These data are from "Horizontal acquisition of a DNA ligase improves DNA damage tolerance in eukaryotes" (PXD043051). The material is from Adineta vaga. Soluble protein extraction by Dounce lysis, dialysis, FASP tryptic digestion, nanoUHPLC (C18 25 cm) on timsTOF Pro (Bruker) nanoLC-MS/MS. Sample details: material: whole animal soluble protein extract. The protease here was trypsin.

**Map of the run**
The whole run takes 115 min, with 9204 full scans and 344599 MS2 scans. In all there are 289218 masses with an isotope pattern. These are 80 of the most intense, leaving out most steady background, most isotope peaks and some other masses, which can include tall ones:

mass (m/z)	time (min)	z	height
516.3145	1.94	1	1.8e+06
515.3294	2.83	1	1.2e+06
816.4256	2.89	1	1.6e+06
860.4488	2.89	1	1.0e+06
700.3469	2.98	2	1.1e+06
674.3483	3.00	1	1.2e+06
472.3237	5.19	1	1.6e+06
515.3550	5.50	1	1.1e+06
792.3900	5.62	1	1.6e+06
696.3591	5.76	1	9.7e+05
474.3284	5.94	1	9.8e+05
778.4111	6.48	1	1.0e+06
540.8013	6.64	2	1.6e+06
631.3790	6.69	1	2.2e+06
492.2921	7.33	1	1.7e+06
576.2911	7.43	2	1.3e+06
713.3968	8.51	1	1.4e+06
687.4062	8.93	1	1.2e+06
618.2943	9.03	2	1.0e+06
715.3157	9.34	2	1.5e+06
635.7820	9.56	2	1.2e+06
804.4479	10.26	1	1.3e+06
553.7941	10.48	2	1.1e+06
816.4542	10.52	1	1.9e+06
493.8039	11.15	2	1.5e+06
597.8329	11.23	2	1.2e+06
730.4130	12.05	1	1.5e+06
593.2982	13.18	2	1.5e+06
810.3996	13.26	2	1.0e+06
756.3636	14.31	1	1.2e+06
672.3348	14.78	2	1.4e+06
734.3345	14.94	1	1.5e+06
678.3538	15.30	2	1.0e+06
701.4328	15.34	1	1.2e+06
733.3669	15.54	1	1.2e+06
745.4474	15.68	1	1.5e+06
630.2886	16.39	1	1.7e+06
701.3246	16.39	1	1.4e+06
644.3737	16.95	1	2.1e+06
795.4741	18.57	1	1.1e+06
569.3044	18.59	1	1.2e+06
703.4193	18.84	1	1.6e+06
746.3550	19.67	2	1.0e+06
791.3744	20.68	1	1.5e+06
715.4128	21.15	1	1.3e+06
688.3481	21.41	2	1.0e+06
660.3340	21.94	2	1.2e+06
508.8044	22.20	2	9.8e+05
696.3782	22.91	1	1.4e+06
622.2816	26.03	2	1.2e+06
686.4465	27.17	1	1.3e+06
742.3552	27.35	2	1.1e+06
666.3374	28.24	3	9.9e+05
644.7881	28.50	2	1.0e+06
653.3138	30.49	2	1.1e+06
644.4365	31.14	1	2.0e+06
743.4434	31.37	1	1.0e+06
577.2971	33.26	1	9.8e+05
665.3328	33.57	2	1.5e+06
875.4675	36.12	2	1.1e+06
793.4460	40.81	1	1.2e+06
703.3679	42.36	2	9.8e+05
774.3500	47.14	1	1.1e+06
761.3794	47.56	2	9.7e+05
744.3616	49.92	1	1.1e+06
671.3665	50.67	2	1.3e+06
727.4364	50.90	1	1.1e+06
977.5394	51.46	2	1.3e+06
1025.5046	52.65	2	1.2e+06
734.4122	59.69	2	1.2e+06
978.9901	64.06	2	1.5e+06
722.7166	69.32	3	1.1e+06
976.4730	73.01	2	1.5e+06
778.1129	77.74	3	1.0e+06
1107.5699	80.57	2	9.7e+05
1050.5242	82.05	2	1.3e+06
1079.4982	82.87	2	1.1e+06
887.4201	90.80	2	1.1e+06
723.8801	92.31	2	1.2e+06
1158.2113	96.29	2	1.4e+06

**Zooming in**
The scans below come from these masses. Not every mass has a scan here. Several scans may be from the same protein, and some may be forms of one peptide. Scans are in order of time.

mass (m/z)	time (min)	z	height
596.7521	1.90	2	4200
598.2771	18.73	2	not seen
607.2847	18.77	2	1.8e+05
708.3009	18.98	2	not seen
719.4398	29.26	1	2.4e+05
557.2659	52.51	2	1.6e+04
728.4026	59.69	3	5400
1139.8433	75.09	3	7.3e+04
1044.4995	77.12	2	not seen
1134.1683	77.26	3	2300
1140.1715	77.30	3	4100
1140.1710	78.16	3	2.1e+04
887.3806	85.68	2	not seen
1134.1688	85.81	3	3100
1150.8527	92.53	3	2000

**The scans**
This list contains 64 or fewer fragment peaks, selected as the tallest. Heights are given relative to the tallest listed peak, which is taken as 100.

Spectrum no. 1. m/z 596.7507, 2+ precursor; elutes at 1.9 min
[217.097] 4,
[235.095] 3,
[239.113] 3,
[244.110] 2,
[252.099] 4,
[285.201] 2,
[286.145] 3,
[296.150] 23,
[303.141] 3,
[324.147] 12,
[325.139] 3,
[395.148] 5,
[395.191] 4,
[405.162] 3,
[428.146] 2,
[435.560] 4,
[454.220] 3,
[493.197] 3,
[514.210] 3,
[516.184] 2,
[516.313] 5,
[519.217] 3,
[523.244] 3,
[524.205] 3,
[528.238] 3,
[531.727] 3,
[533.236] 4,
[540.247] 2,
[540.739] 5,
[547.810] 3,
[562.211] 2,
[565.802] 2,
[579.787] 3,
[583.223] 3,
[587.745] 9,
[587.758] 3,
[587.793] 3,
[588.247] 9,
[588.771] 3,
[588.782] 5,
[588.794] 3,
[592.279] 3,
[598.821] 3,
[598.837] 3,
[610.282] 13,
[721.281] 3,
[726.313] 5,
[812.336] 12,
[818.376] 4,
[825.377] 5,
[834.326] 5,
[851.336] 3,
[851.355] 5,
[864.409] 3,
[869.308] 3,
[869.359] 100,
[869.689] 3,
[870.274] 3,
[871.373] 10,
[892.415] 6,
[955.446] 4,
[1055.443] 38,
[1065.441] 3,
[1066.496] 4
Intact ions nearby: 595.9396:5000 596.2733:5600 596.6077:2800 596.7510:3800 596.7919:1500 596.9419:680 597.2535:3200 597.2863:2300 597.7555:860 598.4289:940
Best hit: HWGSDSSSSSR (0.99)
Source protein: Guanine nucleotide-binding protein subunit beta (EDS130_LOCUS11417, A0A814BXG1, Adineta ricciae)
Fragment ions:
internal-WG	244.11
a2	296.15
b2	324.15
y10-H2O 2+	519.22
y5	523.24
b5	583.22
p-H2O 2+	587.75
p-NH3 2+	588.25
y6-H2O	592.28
y6	610.28
y8	812.34
y9-H2O	851.36
y9	869.36
y10	1055.44

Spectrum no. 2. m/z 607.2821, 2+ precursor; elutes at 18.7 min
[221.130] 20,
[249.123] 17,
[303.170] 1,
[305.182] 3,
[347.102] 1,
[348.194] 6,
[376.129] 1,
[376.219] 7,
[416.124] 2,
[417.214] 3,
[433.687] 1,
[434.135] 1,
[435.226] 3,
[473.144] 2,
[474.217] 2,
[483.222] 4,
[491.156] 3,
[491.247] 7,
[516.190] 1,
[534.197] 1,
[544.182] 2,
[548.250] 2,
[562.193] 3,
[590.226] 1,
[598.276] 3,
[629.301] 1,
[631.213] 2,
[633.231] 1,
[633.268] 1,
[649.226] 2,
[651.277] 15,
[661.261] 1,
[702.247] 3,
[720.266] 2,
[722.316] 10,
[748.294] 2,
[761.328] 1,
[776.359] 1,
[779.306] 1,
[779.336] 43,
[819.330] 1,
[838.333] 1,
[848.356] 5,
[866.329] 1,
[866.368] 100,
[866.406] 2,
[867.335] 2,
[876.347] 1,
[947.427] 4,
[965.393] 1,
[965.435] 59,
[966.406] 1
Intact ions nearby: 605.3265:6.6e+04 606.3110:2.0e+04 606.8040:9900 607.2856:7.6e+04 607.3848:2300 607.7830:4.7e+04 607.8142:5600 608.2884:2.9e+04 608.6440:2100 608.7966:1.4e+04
Best hit: TFVSGAC(+57.02)DASAK (0.99)
Source protein: Guanine nucleotide-binding protein subunit beta (EDS130_LOCUS11417, A0A814BXG1, Adineta ricciae)
Fragment ions:
a2	221.13
b2	249.12
y3	305.18
internal-AC(+57.02)D	347.10
b3	348.19
internal-SGAC(+57.02)	376.13
y4	376.22
b4-H2O	417.21
y9 2+	433.69
internal-C(+57.02)DAS	434.14
b4	435.23
y5-NH3	474.22
y10 2+	483.22
y5	491.25
p-H2O 2+	598.28
y6-H2O	633.27
y6	651.28
y7	722.32
y8-H2O	761.33
y8	779.34
b8	838.33
y9-H2O	848.36
y9	866.37
y10-H2O	947.43
y10	965.44

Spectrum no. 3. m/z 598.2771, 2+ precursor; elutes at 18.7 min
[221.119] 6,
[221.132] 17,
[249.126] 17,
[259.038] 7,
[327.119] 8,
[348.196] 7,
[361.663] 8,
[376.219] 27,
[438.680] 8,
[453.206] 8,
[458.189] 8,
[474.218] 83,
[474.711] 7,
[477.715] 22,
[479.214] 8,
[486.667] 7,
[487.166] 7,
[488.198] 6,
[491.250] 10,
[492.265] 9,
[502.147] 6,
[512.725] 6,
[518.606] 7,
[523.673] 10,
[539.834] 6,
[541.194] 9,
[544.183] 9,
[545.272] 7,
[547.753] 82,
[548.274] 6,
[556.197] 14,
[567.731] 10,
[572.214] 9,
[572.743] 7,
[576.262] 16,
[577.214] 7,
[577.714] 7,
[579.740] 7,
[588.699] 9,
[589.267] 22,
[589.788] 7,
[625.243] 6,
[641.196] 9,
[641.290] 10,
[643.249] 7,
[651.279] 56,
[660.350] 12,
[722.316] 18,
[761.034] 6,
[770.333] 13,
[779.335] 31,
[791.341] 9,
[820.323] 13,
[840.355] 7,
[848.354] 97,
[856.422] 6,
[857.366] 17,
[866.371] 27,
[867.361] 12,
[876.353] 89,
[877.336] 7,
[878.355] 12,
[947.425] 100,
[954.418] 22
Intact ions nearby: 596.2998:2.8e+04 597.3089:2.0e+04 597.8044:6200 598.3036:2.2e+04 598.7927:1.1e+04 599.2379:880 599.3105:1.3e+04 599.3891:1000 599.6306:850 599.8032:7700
Compared with scan 2, this peptide measures about 18.01 Da lighter. Recurring here: that scan's b2, b3, y4, y5, y6, y7 and y8. Moved by the same mass, divided by the ion's charge: scan 2's b8 to 820.32, y9 to 848.35, y10 to 947.43, y10 2+ to 474.22.
Best hit: TFVS(-18.01)GAC(+57.02)DASAK (0.90)
Source protein: Guanine nucleotide-binding protein subunit beta (EDS130_LOCUS11417, A0A814BXG1, Adineta ricciae)
Fragment ions:
a2	221.13
b2	249.13
b3	348.20
y7 2+	361.66
y4	376.22
y10 2+	474.22
y5	491.25
b6	545.27
y11 2+	547.75
p-H2O 2+	589.27
y6	651.28
y7	722.32
y8	779.34
b8	820.32
y9	848.35
y10	947.43

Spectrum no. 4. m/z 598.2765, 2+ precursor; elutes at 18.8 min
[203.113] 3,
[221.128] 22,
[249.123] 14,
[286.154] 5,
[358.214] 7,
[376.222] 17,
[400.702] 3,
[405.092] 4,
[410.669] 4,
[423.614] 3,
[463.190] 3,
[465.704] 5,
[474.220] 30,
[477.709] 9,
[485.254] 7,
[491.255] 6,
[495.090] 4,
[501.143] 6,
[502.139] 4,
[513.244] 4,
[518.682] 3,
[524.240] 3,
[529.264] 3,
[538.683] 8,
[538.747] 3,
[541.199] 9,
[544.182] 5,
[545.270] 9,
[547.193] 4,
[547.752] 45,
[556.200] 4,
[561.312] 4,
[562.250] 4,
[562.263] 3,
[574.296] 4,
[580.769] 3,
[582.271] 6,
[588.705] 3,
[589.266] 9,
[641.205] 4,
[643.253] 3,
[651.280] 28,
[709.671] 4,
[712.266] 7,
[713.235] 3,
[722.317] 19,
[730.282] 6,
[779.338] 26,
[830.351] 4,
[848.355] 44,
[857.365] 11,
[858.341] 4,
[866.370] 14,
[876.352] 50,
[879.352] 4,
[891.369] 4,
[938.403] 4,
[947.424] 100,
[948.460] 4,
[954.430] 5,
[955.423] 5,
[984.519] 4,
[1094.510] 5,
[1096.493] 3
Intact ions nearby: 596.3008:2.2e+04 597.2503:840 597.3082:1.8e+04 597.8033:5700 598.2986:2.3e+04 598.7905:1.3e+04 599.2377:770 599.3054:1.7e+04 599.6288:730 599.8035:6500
The same precursor as scan 3 and at about the same time. The peaks in common include that scan's y5, y6, y7, y8, y9, y10, y10 2+ and y11 2+.
Best hit: TFVS(-18.01)GAC(+57.02)DASAK (0.90)
Source protein: Guanine nucleotide-binding protein subunit beta (EDS130_LOCUS11417, A0A814BXG1, Adineta ricciae)
Fragment ions:
a2	221.13
b2	249.12
y4-H2O	358.21
y4	376.22
y10-NH3 2+	465.70
y10 2+	474.22
y5	491.26
y11-H2O 2+	538.75
b6	545.27
y11 2+	547.75
p-H2O 2+	589.27
y6	651.28
y7	722.32
y8	779.34
y9-H2O	830.35
y9	848.36
b9	891.37
y10	947.42
y11	1094.51

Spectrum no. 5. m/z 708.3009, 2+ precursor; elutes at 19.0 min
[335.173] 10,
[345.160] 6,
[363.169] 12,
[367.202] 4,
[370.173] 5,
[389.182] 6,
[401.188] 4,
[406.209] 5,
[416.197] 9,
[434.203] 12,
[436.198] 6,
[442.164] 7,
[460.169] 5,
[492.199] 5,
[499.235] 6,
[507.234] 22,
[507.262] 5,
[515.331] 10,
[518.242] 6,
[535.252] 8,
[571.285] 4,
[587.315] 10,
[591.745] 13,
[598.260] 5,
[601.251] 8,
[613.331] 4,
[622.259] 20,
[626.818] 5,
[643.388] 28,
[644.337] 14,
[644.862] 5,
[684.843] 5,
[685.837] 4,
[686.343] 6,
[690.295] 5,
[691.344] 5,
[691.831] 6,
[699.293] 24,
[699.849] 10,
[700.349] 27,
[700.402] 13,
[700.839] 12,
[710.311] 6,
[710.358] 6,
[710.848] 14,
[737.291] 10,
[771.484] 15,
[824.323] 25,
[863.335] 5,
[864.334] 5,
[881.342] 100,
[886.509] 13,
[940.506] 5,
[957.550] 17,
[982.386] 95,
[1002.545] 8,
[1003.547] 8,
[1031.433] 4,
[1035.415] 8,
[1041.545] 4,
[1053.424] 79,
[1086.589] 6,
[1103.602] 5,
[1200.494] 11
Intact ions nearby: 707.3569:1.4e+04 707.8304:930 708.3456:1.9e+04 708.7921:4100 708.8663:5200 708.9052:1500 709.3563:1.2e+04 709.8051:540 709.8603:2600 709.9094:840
Best hit: GSAFATGSDDATC(+57.02)R (0.99)
Source protein: Guanine nucleotide-binding protein subunit beta (EDS130_LOCUS11417, A0A814BXG1, Adineta ricciae)
Fragment ions:
a4	335.17
b4-H2O	345.16
b4	363.17
a5	406.21
b5-H2O	416.20
b5	434.20
y3	436.20
y4	507.23
b6	535.25
y11-H2O 2+	591.75
y5	622.26
p-H2O 2+	699.29
y6	737.29
y7	824.32
y8-H2O	863.34
y8-H2O isotope	864.33
y8	881.34
y9	982.39
y10-H2O	1035.42
y10	1053.42
y11	1200.49

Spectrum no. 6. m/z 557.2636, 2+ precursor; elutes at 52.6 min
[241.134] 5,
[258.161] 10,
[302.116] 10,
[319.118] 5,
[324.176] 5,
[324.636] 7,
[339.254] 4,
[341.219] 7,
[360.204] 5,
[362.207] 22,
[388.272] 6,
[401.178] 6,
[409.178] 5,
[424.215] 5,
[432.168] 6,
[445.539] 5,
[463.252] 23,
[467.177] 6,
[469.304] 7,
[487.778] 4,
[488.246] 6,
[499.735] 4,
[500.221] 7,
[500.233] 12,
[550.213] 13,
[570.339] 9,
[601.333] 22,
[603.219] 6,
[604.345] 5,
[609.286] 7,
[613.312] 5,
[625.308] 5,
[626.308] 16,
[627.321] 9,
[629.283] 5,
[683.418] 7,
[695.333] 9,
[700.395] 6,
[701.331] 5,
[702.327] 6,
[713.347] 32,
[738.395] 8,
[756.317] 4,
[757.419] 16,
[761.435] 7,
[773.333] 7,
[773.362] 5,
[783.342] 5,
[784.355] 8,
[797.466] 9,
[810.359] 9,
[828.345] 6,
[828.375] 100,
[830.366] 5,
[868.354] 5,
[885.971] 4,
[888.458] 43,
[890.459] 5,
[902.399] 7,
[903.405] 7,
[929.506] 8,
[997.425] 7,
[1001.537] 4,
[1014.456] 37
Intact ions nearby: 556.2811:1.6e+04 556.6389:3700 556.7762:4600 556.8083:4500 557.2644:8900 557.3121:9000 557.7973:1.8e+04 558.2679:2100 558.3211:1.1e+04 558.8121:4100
Best hit: VWDSYTTNK (0.99)
Source protein: Guanine nucleotide-binding protein subunit beta (EDS130_LOCUS11417, A0A814BXG1, Adineta ricciae)
Fragment ions:
a2	258.16
internal-WD	302.12
y3	362.21
b3	401.18
y4	463.25
internal-DSYT	467.18
y5-NH3	609.29
y6-H2O	695.33
y6	713.35
y7-H2O	810.36
y7	828.38
y8-NH3	997.43
y8	1014.46

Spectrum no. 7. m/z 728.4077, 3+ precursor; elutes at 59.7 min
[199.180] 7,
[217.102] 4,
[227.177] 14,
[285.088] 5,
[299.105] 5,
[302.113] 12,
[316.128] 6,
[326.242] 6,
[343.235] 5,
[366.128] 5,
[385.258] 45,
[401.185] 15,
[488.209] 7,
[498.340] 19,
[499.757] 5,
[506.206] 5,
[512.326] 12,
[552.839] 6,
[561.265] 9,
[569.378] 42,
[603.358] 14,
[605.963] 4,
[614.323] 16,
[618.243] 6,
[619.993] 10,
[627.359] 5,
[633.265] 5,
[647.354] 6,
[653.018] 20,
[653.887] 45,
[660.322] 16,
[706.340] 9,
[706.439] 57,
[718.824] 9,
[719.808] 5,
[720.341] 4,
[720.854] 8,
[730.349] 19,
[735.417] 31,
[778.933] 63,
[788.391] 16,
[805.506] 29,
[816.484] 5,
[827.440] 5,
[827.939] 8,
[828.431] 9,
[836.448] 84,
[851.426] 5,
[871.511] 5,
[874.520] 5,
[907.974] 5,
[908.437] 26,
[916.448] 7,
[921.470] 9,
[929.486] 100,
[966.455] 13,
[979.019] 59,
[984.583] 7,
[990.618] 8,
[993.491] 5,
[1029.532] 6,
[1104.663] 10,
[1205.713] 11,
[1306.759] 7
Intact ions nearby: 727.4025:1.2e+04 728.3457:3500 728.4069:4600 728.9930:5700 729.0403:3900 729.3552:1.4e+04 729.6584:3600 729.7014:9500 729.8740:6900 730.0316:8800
Best hit: LIVWDSYTTNK(+57.02)VHAIPLR (0.90)
Source protein: Guanine nucleotide-binding protein subunit beta (EDS130_LOCUS11417, A0A814BXG1, Adineta ricciae)
Fragment ions:
a2	199.18
b2	227.18
internal-WD	302.11
b3	326.24
internal-DSY	366.13
y3	385.26
internal-VWD	401.19
y4	498.34
b4	512.33
y9 2+	552.84
y5	569.38
y10 2+	603.36
y15 3+	619.99
b5	627.36
y16 3+	653.02
y11 2+	653.89
y6	706.44
y12 2+	735.42
y13 2+	778.93
y7	805.51
y14-H2O 2+	827.44
y14-NH3 2+	827.94
y14 2+	836.45
y15 2+	929.49
y16 2+	979.02
y8	990.62
y9	1104.66
y10	1205.71
y11	1306.76

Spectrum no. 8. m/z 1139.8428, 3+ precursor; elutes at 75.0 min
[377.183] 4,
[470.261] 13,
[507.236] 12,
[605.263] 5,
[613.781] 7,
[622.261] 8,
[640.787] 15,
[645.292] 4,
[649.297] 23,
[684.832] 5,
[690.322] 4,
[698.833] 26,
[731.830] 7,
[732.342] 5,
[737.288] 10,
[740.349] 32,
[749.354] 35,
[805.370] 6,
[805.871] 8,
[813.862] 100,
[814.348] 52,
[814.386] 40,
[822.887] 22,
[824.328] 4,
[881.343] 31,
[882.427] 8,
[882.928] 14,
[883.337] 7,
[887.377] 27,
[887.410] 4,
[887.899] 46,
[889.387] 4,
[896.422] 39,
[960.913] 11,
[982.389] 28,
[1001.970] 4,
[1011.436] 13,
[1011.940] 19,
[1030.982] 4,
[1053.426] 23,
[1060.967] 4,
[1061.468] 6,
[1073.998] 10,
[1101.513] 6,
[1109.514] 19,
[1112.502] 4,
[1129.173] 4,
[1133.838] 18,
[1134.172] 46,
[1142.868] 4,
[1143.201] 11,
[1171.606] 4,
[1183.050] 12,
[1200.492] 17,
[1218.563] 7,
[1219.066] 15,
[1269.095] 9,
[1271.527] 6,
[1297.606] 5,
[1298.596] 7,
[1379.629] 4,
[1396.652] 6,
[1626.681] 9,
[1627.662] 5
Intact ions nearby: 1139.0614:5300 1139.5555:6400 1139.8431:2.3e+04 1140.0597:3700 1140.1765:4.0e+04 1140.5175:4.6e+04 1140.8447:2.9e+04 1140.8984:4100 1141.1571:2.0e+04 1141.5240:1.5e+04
Relative to scan 5, this peptide measures about 2001.92 Da heavier. Recurring here: scan 5's y4, y5, y6, y7, y8, y9, y10 and y11.
Best hit: QTFPGHESDINAVTFFPNGSAFATGSDDATC(+57.02)R (0.99)
Source protein: Guanine nucleotide-binding protein subunit beta (EDS130_LOCUS11417, A0A814BXG1, Adineta ricciae)
Fragment ions:
b3	377.18
y4	507.24
b11-NH3 2+	605.26
b11 2+	613.78
y5	622.26
b12-NH3 2+	640.79
b12 2+	649.30
b13-NH3 2+	690.32
b13 2+	698.83
y6	737.29
b14-H2O 2+	740.35
b14 2+	749.35
b15 2+	822.89
y7	824.33
y8	881.34
y17 2+	887.38
b16-H2O 2+	887.41
b16-NH3 2+	887.90
b16 2+	896.42
y18 2+	960.91
y9	982.39
b18 2+	1001.97
y19 2+	1011.44
y19 2+ isotope	1011.94
y10	1053.43
y20 2+	1060.97
y20 2+ isotope	1061.47
b20 2+	1074.00
b21 2+	1109.51
b10	1112.50
p-H2O 3+	1133.84
p-NH3 3+	1134.17
b22 2+	1183.05
y11	1200.49
b23 2+	1218.56
b23 2+ isotope	1219.07
b24 2+	1269.10
y12	1271.53
b13-NH3	1379.63
b13	1396.65
y16	1626.68

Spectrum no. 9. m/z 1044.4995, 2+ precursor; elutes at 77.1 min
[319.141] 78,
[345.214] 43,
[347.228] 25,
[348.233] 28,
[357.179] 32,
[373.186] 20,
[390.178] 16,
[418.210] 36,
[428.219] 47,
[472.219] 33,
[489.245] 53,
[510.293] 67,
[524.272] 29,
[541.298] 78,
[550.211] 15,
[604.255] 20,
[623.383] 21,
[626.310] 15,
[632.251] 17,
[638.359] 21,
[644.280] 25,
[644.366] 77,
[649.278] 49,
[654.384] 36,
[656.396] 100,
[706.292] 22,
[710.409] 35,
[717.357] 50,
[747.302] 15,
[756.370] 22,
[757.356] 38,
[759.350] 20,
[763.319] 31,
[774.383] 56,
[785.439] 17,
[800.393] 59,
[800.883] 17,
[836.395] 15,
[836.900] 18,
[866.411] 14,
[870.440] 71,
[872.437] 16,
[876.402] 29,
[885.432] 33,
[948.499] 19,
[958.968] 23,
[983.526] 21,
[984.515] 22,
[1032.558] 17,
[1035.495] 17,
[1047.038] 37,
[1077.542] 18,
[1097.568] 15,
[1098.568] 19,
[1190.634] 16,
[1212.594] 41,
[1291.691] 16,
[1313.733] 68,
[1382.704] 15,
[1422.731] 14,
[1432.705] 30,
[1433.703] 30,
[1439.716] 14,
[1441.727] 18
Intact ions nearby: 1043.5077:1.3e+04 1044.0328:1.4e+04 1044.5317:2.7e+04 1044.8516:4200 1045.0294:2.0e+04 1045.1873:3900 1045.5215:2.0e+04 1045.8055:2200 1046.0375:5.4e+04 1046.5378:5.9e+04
Best hit: GNFVAC(+57.02)GGLDNIC(+57.02)SIYSLK (0.99)
Source protein: Guanine nucleotide-binding protein subunit beta (EDS130_LOCUS11417, A0A814BXG1, Adineta ricciae)
Fragment ions:
b3	319.14
y3	347.23
b4	418.21
b5-NH3	472.22
b5	489.25
y4	510.29
y5	623.38
b6-NH3	632.25
b6	649.28
b7	706.29
y6	710.41
b8	763.32
y7	870.44
b9	876.40
y16 2+	885.43
y17 2+	958.97
y8	983.53
p-H2O 2+	1035.50
y9	1097.57
y9 isotope	1098.57
y10	1212.59
y12	1382.70
y13	1439.72

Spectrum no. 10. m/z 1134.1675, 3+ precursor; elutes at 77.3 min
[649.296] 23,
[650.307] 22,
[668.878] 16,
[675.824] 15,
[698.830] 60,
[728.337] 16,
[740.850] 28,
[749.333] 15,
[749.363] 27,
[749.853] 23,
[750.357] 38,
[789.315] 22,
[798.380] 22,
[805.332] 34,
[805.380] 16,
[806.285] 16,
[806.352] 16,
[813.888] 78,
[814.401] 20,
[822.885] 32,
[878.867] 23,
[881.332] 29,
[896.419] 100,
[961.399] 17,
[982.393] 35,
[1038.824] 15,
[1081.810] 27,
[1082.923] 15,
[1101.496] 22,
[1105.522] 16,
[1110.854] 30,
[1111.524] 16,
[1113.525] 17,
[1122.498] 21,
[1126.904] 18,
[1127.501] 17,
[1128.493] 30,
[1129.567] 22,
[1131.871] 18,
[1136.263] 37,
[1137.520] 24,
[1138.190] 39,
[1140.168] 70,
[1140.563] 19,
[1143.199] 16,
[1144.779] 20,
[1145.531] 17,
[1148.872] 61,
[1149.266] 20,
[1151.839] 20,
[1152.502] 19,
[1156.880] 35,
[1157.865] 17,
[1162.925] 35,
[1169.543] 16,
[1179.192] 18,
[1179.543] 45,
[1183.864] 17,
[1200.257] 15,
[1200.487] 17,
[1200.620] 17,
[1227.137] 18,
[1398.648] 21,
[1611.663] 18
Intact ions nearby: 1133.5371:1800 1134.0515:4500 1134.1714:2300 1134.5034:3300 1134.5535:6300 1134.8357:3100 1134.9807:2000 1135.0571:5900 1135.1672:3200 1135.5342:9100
Best hit: QTFPGHESDINAVTFFPN(-17.03)GSAFATGSDDATC(+57.02)R (0.35)
Source protein: Guanine nucleotide-binding protein subunit beta (EDS130_LOCUS11417, A0A814BXG1, Adineta ricciae), if the peptide is right
Fragment ions:
b12 2+	649.30
b6-H2O	650.31
b13 2+	698.83
b14-NH3 2+	740.85
b14 2+	749.36
y16 2+	805.33
b15-H2O 2+	813.89
b15 2+	822.89
y17 2+	878.87
y8	881.33
b16 2+	896.42
y9	982.39
p-NH3 3+	1128.49
y11	1200.49

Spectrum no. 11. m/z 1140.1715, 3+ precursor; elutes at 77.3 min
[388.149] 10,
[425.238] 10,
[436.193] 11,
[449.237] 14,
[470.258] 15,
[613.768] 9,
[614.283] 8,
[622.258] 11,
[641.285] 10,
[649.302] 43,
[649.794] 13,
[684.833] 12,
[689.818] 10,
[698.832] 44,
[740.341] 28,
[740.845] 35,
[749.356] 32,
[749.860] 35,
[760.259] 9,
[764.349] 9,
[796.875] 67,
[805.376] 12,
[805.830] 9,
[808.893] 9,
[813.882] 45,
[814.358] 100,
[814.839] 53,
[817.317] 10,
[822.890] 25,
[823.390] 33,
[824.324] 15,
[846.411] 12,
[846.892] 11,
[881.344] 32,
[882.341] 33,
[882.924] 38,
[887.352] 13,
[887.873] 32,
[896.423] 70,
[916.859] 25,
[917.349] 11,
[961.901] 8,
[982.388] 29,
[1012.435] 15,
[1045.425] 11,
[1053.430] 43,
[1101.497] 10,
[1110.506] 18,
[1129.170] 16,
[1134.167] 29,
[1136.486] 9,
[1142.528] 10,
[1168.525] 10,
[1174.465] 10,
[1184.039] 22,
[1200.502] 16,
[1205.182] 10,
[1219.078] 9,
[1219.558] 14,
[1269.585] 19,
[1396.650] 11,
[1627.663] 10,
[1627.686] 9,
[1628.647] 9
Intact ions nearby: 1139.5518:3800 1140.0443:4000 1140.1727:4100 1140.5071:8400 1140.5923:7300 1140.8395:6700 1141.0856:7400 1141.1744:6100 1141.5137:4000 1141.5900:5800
Compared with scan 8, the neutral mass is about 0.99 Da heavier. Shared peaks include scan 8's b15 2+, b16 2+, y5, y7, y8, y9, y10 and y11. Shifted by that mass, divided by the ion's charge: that scan's b23 2+ to 1219.08, b24 2+ to 1269.59, y16 to 1627.66, y17 2+ to 887.87.
Best hit: QTFPGHESDINAVTFFPN(+0.98)GSAFATGSDDATC(+57.02)R (0.85)
Source protein: Guanine nucleotide-binding protein subunit beta (EDS130_LOCUS11417, A0A814BXG1, Adineta ricciae)
Fragment ions:
y3	436.19
b11 2+	613.77
y5	622.26
b12 2+	649.30
b13-H2O 2+	689.82
b13 2+	698.83
b14-H2O 2+	740.34
b14-NH3 2+	740.85
b14 2+	749.36
b14 2+ isotope	749.86
y16-NH3 2+	805.83
b15-H2O 2+	813.88
b15 2+	822.89
b15 2+ isotope	823.39
y7	824.32
y8	881.34
y8 isotope	882.34
y17 2+	887.87
b16 2+	896.42
y9	982.39
y10	1053.43
b21-NH3 2+	1101.50
p-H2O 3+	1134.17
y11	1200.50
b23 2+	1219.08
b24 2+	1269.59
b13	1396.65
y16	1627.66

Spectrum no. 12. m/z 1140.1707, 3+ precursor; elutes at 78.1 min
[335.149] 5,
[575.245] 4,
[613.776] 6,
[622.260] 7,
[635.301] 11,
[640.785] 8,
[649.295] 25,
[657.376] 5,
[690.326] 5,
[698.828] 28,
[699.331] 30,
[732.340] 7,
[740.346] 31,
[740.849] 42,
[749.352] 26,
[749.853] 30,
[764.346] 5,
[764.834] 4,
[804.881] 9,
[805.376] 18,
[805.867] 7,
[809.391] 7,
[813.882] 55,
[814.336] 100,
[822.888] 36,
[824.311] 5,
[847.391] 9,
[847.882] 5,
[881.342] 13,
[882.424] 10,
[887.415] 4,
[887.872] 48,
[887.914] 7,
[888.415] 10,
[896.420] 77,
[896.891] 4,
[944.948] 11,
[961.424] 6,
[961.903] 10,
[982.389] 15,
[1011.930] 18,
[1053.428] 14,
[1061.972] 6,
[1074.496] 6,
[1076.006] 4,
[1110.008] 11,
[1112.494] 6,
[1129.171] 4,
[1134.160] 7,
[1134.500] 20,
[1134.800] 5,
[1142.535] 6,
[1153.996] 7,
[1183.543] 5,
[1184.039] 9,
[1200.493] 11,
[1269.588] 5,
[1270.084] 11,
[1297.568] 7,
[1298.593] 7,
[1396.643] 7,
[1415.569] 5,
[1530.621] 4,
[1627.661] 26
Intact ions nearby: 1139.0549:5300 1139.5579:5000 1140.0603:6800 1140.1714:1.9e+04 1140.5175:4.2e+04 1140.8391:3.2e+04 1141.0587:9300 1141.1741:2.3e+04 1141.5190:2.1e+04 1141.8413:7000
The same precursor as scan 11. Shared peaks include that scan's y5, y7, y8, y9, y10, y11, y16 and y17 2+.
Best hit: QTFPGHESDINAVTFFPN(+0.98)GSAFATGSDDATC(+57.02)R (0.98)
Source protein: Guanine nucleotide-binding protein subunit beta (EDS130_LOCUS11417, A0A814BXG1, Adineta ricciae)
Fragment ions:
y2	335.15
internal-PN(+0.98)GSAF	575.25
b11 2+	613.78
y5	622.26
b12-NH3 2+	640.79
b12 2+	649.30
b13 2+	698.83
b13 2+ isotope	699.33
b14-H2O 2+	740.35
b14-NH3 2+	740.85
b14 2+	749.35
b14 2+ isotope	749.85
b15-H2O 2+	813.88
y16 2+	814.34
b15 2+	822.89
y7	824.31
y8	881.34
b16-H2O 2+	887.42
y17 2+	887.87
b16-NH3 2+	887.91
b16-NH3 2+ isotope	888.42
b16 2+	896.42
b17 2+	944.95
y9	982.39
y19 2+	1011.93
y10	1053.43
b20 2+	1074.50
b21 2+	1110.01
b10	1112.49
p-H2O 3+	1134.16
p-NH3 3+	1134.50
y22 2+	1154.00
b22 2+	1183.54
b22 2+ isotope	1184.04
y11	1200.49
b24 2+	1269.59
b24 2+ isotope	1270.08
b12	1297.57
b13	1396.64
y14	1415.57
y15	1530.62
y16	1627.66

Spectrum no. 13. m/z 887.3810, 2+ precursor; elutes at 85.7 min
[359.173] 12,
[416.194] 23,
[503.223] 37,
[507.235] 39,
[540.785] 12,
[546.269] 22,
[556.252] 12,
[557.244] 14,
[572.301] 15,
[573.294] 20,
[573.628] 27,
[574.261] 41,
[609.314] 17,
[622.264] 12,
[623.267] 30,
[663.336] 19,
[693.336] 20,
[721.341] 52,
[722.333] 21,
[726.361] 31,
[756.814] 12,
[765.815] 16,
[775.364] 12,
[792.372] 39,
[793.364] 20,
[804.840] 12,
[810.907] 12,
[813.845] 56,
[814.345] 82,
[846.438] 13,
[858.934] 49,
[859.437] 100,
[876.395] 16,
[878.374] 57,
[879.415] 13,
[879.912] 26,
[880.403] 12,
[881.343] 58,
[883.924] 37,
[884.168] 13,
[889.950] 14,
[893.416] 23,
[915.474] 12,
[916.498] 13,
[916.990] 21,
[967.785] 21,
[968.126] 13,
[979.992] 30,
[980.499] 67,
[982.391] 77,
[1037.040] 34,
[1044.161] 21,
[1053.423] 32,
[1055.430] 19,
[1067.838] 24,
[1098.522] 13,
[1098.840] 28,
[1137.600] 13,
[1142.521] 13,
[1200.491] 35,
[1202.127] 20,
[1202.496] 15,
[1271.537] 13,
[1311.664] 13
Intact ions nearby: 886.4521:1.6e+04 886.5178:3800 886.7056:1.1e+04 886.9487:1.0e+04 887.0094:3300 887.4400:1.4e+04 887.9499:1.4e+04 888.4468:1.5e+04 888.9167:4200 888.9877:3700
Relative to scan 5, this peptide measures about 358.16 Da heavier. The peaks in common include that scan's y4, y5, y8, y9, y10 and y11. Shifted by that mass: that scan's b4 to 721.34 (b7 here), b5 to 792.37 (b8 here), b6 to 893.42 (b9 here).
Best hit: FPNGSAFATGSDDATC(+57.02)R (0.99)
Source protein: Guanine nucleotide-binding protein subunit beta (EDS130_LOCUS11417, A0A814BXG1, Adineta ricciae)
Fragment ions:
b3	359.17
b4	416.19
b5	503.22
y4	507.24
a6	546.27
b6-H2O	556.25
b6-NH3	557.24
b6	574.26
y5	622.26
a7	693.34
b7	721.34
y15-NH3 2+	756.81
b8	792.37
y16-H2O 2+	804.84
y16 2+	813.85
y16 2+ isotope	814.35
b9-NH3	876.40
p-H2O 2+	878.37
y8	881.34
b9	893.42
y9	982.39
y10	1053.42
y11	1200.49
y12	1271.54

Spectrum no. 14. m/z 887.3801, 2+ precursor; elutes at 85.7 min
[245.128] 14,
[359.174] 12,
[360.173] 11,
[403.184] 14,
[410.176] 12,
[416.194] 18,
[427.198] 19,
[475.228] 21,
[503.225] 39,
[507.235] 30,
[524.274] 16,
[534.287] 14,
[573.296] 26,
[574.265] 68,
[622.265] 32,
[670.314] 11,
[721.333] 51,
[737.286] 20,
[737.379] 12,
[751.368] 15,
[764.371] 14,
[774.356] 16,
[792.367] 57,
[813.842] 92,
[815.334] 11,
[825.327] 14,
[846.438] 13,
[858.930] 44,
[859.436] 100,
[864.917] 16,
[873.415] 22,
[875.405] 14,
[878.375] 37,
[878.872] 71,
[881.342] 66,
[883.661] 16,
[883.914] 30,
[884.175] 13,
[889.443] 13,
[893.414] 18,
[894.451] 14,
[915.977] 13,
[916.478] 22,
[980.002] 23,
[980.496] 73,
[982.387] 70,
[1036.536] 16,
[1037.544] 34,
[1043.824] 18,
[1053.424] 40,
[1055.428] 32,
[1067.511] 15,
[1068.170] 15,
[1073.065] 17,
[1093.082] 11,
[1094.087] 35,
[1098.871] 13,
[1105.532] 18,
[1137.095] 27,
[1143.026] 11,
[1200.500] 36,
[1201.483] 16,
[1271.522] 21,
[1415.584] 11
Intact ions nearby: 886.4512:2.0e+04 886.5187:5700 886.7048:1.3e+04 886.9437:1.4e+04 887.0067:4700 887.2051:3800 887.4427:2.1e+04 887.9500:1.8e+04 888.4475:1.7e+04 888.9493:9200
The same precursor as scan 13 and at about the same time. Recurring here: scan 13's y4, y5, y8, y9, y10, y11, y12 and y16 2+.
Best hit: FPNGSAFATGSDDATC(+57.02)R (0.99)
Source protein: Guanine nucleotide-binding protein subunit beta (EDS130_LOCUS11417, A0A814BXG1, Adineta ricciae)
Fragment ions:
b2	245.13
b3	359.17
b4	416.19
a5	475.23
b5	503.23
y4	507.24
b6	574.27
y5	622.27
b7	721.33
y6	737.29
a8	764.37
b8-H2O	774.36
b8	792.37
y16 2+	813.84
b9-H2O	875.41
p-H2O 2+	878.38
p-NH3 2+	878.87
y8	881.34
b9	893.41
y9	982.39
y10	1053.42
y11	1200.50
y12	1271.52
y14	1415.58

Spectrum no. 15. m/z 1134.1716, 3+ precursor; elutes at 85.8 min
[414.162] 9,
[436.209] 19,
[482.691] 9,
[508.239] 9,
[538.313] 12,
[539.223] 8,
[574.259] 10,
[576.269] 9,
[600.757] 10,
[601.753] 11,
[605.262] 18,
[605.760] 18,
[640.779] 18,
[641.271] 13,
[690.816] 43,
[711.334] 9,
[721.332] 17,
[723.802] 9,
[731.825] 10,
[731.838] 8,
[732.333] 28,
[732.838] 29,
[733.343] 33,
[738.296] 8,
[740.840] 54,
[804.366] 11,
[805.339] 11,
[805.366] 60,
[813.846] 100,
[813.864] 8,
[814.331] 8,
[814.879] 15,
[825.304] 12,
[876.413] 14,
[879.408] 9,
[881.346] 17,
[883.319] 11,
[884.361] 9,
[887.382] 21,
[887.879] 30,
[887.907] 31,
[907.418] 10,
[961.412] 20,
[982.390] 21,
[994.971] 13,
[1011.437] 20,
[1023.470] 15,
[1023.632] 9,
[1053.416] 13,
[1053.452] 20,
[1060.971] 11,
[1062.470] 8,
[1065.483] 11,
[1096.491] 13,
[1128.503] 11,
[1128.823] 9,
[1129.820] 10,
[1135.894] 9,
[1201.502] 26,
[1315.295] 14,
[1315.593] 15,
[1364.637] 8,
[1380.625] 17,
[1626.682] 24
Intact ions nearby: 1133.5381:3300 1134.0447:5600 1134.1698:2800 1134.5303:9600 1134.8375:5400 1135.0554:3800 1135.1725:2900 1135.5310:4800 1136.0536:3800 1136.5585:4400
Relative to scan 8, this peptide measures about 17.01 Da lighter. The peaks in common include scan 8's y8, y16, y17 2+, y19 2+ and y20 2+. Shifted by that mass, divided by the ion's charge: that scan's b11 2+ to 605.26, b12 2+ to 640.78, b14 2+ to 740.84, b16 2+ to 887.91, b20 2+ to 1065.48.
Best hit: (-17.03)-QTFPGHESDINAVTFFPNGSAFATGSDDATC(+57.02)R (0.90)
Source protein: Guanine nucleotide-binding protein subunit beta (EDS130_LOCUS11417, A0A814BXG1, Adineta ricciae)
Fragment ions:
b9-H2O 2+	482.69
internal-PNGSAF	574.26
y11 2+	600.76
b11 2+	605.26
b11 2+ isotope	605.76
b12 2+	640.78
b14-H2O 2+	731.84
b14 2+	740.84
y16-NH3 2+	805.34
b15-H2O 2+	805.37
y16 2+	813.85
y8	881.35
y17 2+	887.38
y17 2+ isotope	887.88
b16 2+	887.91
b9	982.39
y19 2+	1011.44
y20 2+	1060.97
b20 2+	1065.48
y21 2+	1096.49
y16	1626.68

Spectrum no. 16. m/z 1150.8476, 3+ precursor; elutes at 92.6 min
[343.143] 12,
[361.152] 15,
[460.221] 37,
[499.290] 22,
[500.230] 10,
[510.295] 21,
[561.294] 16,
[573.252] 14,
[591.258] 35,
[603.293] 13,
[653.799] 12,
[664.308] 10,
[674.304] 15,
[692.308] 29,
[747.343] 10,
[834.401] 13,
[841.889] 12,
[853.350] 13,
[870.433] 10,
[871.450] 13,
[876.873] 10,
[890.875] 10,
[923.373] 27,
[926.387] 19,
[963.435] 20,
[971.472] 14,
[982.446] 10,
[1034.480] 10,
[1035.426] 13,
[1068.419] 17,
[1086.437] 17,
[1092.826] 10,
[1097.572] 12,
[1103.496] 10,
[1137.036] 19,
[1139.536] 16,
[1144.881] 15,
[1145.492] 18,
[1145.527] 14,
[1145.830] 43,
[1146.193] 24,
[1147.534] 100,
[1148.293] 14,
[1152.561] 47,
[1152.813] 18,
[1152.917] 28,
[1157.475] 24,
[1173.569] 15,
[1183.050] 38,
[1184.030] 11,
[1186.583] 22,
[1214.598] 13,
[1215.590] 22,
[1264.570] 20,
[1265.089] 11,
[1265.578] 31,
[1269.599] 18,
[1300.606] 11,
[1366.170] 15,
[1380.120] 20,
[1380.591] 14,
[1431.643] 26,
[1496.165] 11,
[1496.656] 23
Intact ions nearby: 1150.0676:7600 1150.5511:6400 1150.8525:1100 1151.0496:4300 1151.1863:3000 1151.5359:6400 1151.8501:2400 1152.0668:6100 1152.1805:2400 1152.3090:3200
Best hit: SSWVMTC(+57.02)AYAPSGNFVAC(+57.02)GGLDNIC(+57.02)SIYSLK with a sodium ion in place of a proton (+21.982 Da); the site is not settled (0.40)
Source protein: Guanine nucleotide-binding protein subunit beta (EDS130_LOCUS11417, A0A814BXG1, Adineta ricciae), if the peptide is right
Fragment ions:
b3-H2O	343.14
b3	361.15
b4	460.22
y4	510.30
b5-H2O	573.25
b5	591.26
b6-H2O	674.30
b6	692.31
y7	870.43
b8	923.37
b9-H2O	1068.42
b9	1086.44
y29 3+	1092.83
y9	1097.57
y21 2+	1147.53
b10	1157.48
y22 2+	1183.05
y23 2+	1264.57
y25 2+	1380.12
b13-H2O	1380.59
y27 2+	1496.17
y27 2+ isotope	1496.66

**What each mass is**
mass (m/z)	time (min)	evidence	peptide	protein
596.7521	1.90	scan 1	HWGSDSSSSSR	Guanine nucleotide-binding protein subunit beta (A0A814BXG1)
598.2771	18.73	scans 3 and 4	TFVS(-18.01)GAC(+57.02)DASAK	Guanine nucleotide-binding protein subunit beta (A0A814BXG1)
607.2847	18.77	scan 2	TFVSGAC(+57.02)DASAK	Guanine nucleotide-binding protein subunit beta (A0A814BXG1)
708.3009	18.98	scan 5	GSAFATGSDDATC(+57.02)R	Guanine nucleotide-binding protein subunit beta (A0A814BXG1)
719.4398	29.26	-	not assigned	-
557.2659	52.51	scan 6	VWDSYTTNK	Guanine nucleotide-binding protein subunit beta (A0A814BXG1)
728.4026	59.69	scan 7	LIVWDSYTTNK(+57.02)VHAIPLR	Guanine nucleotide-binding protein subunit beta (A0A814BXG1)
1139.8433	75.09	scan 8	QTFPGHESDINAVTFFPNGSAFATGSDDATC(+57.02)R	Guanine nucleotide-binding protein subunit beta (A0A814BXG1)
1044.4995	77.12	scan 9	GNFVAC(+57.02)GGLDNIC(+57.02)SIYSLK	Guanine nucleotide-binding protein subunit beta (A0A814BXG1)
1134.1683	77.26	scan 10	QTFPGHESDINAVTFFPN(-17.03)GSAFATGSDDATC(+57.02)R (only a guess)	Guanine nucleotide-binding protein subunit beta (A0A814BXG1), if the peptide is right
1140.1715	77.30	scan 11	QTFPGHESDINAVTFFPN(+0.98)GSAFATGSDDATC(+57.02)R	Guanine nucleotide-binding protein subunit beta (A0A814BXG1)
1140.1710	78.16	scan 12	QTFPGHESDINAVTFFPN(+0.98)GSAFATGSDDATC(+57.02)R	Guanine nucleotide-binding protein subunit beta (A0A814BXG1)
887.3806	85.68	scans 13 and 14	FPNGSAFATGSDDATC(+57.02)R	Guanine nucleotide-binding protein subunit beta (A0A814BXG1)
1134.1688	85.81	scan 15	(-17.03)-QTFPGHESDINAVTFFPNGSAFATGSDDATC(+57.02)R	Guanine nucleotide-binding protein subunit beta (A0A814BXG1)
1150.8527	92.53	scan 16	SSWVMTC(+57.02)AYAPSGNFVAC(+57.02)GGLDNIC(+57.02)SIYSLK and a sodium ion in place of a proton (+21.982 Da), position not fixed by the fragments (only a guess)	Guanine nucleotide-binding protein subunit beta (A0A814BXG1), if the peptide is right

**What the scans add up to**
- Scans 1, 2, 3, 4, 5, 6, 7, 8, 9, 11, 12, 13, 14 and 15: 8 peptides of Guanine nucleotide-binding protein subunit beta (EDS130_LOCUS11417, A0A814BXG1, Adineta ricciae). These scans cover residues 62-72, 83-100, 113-131, 202-213 and 224-255 of its 344 residues. Scans 10 and 16 may belong here too.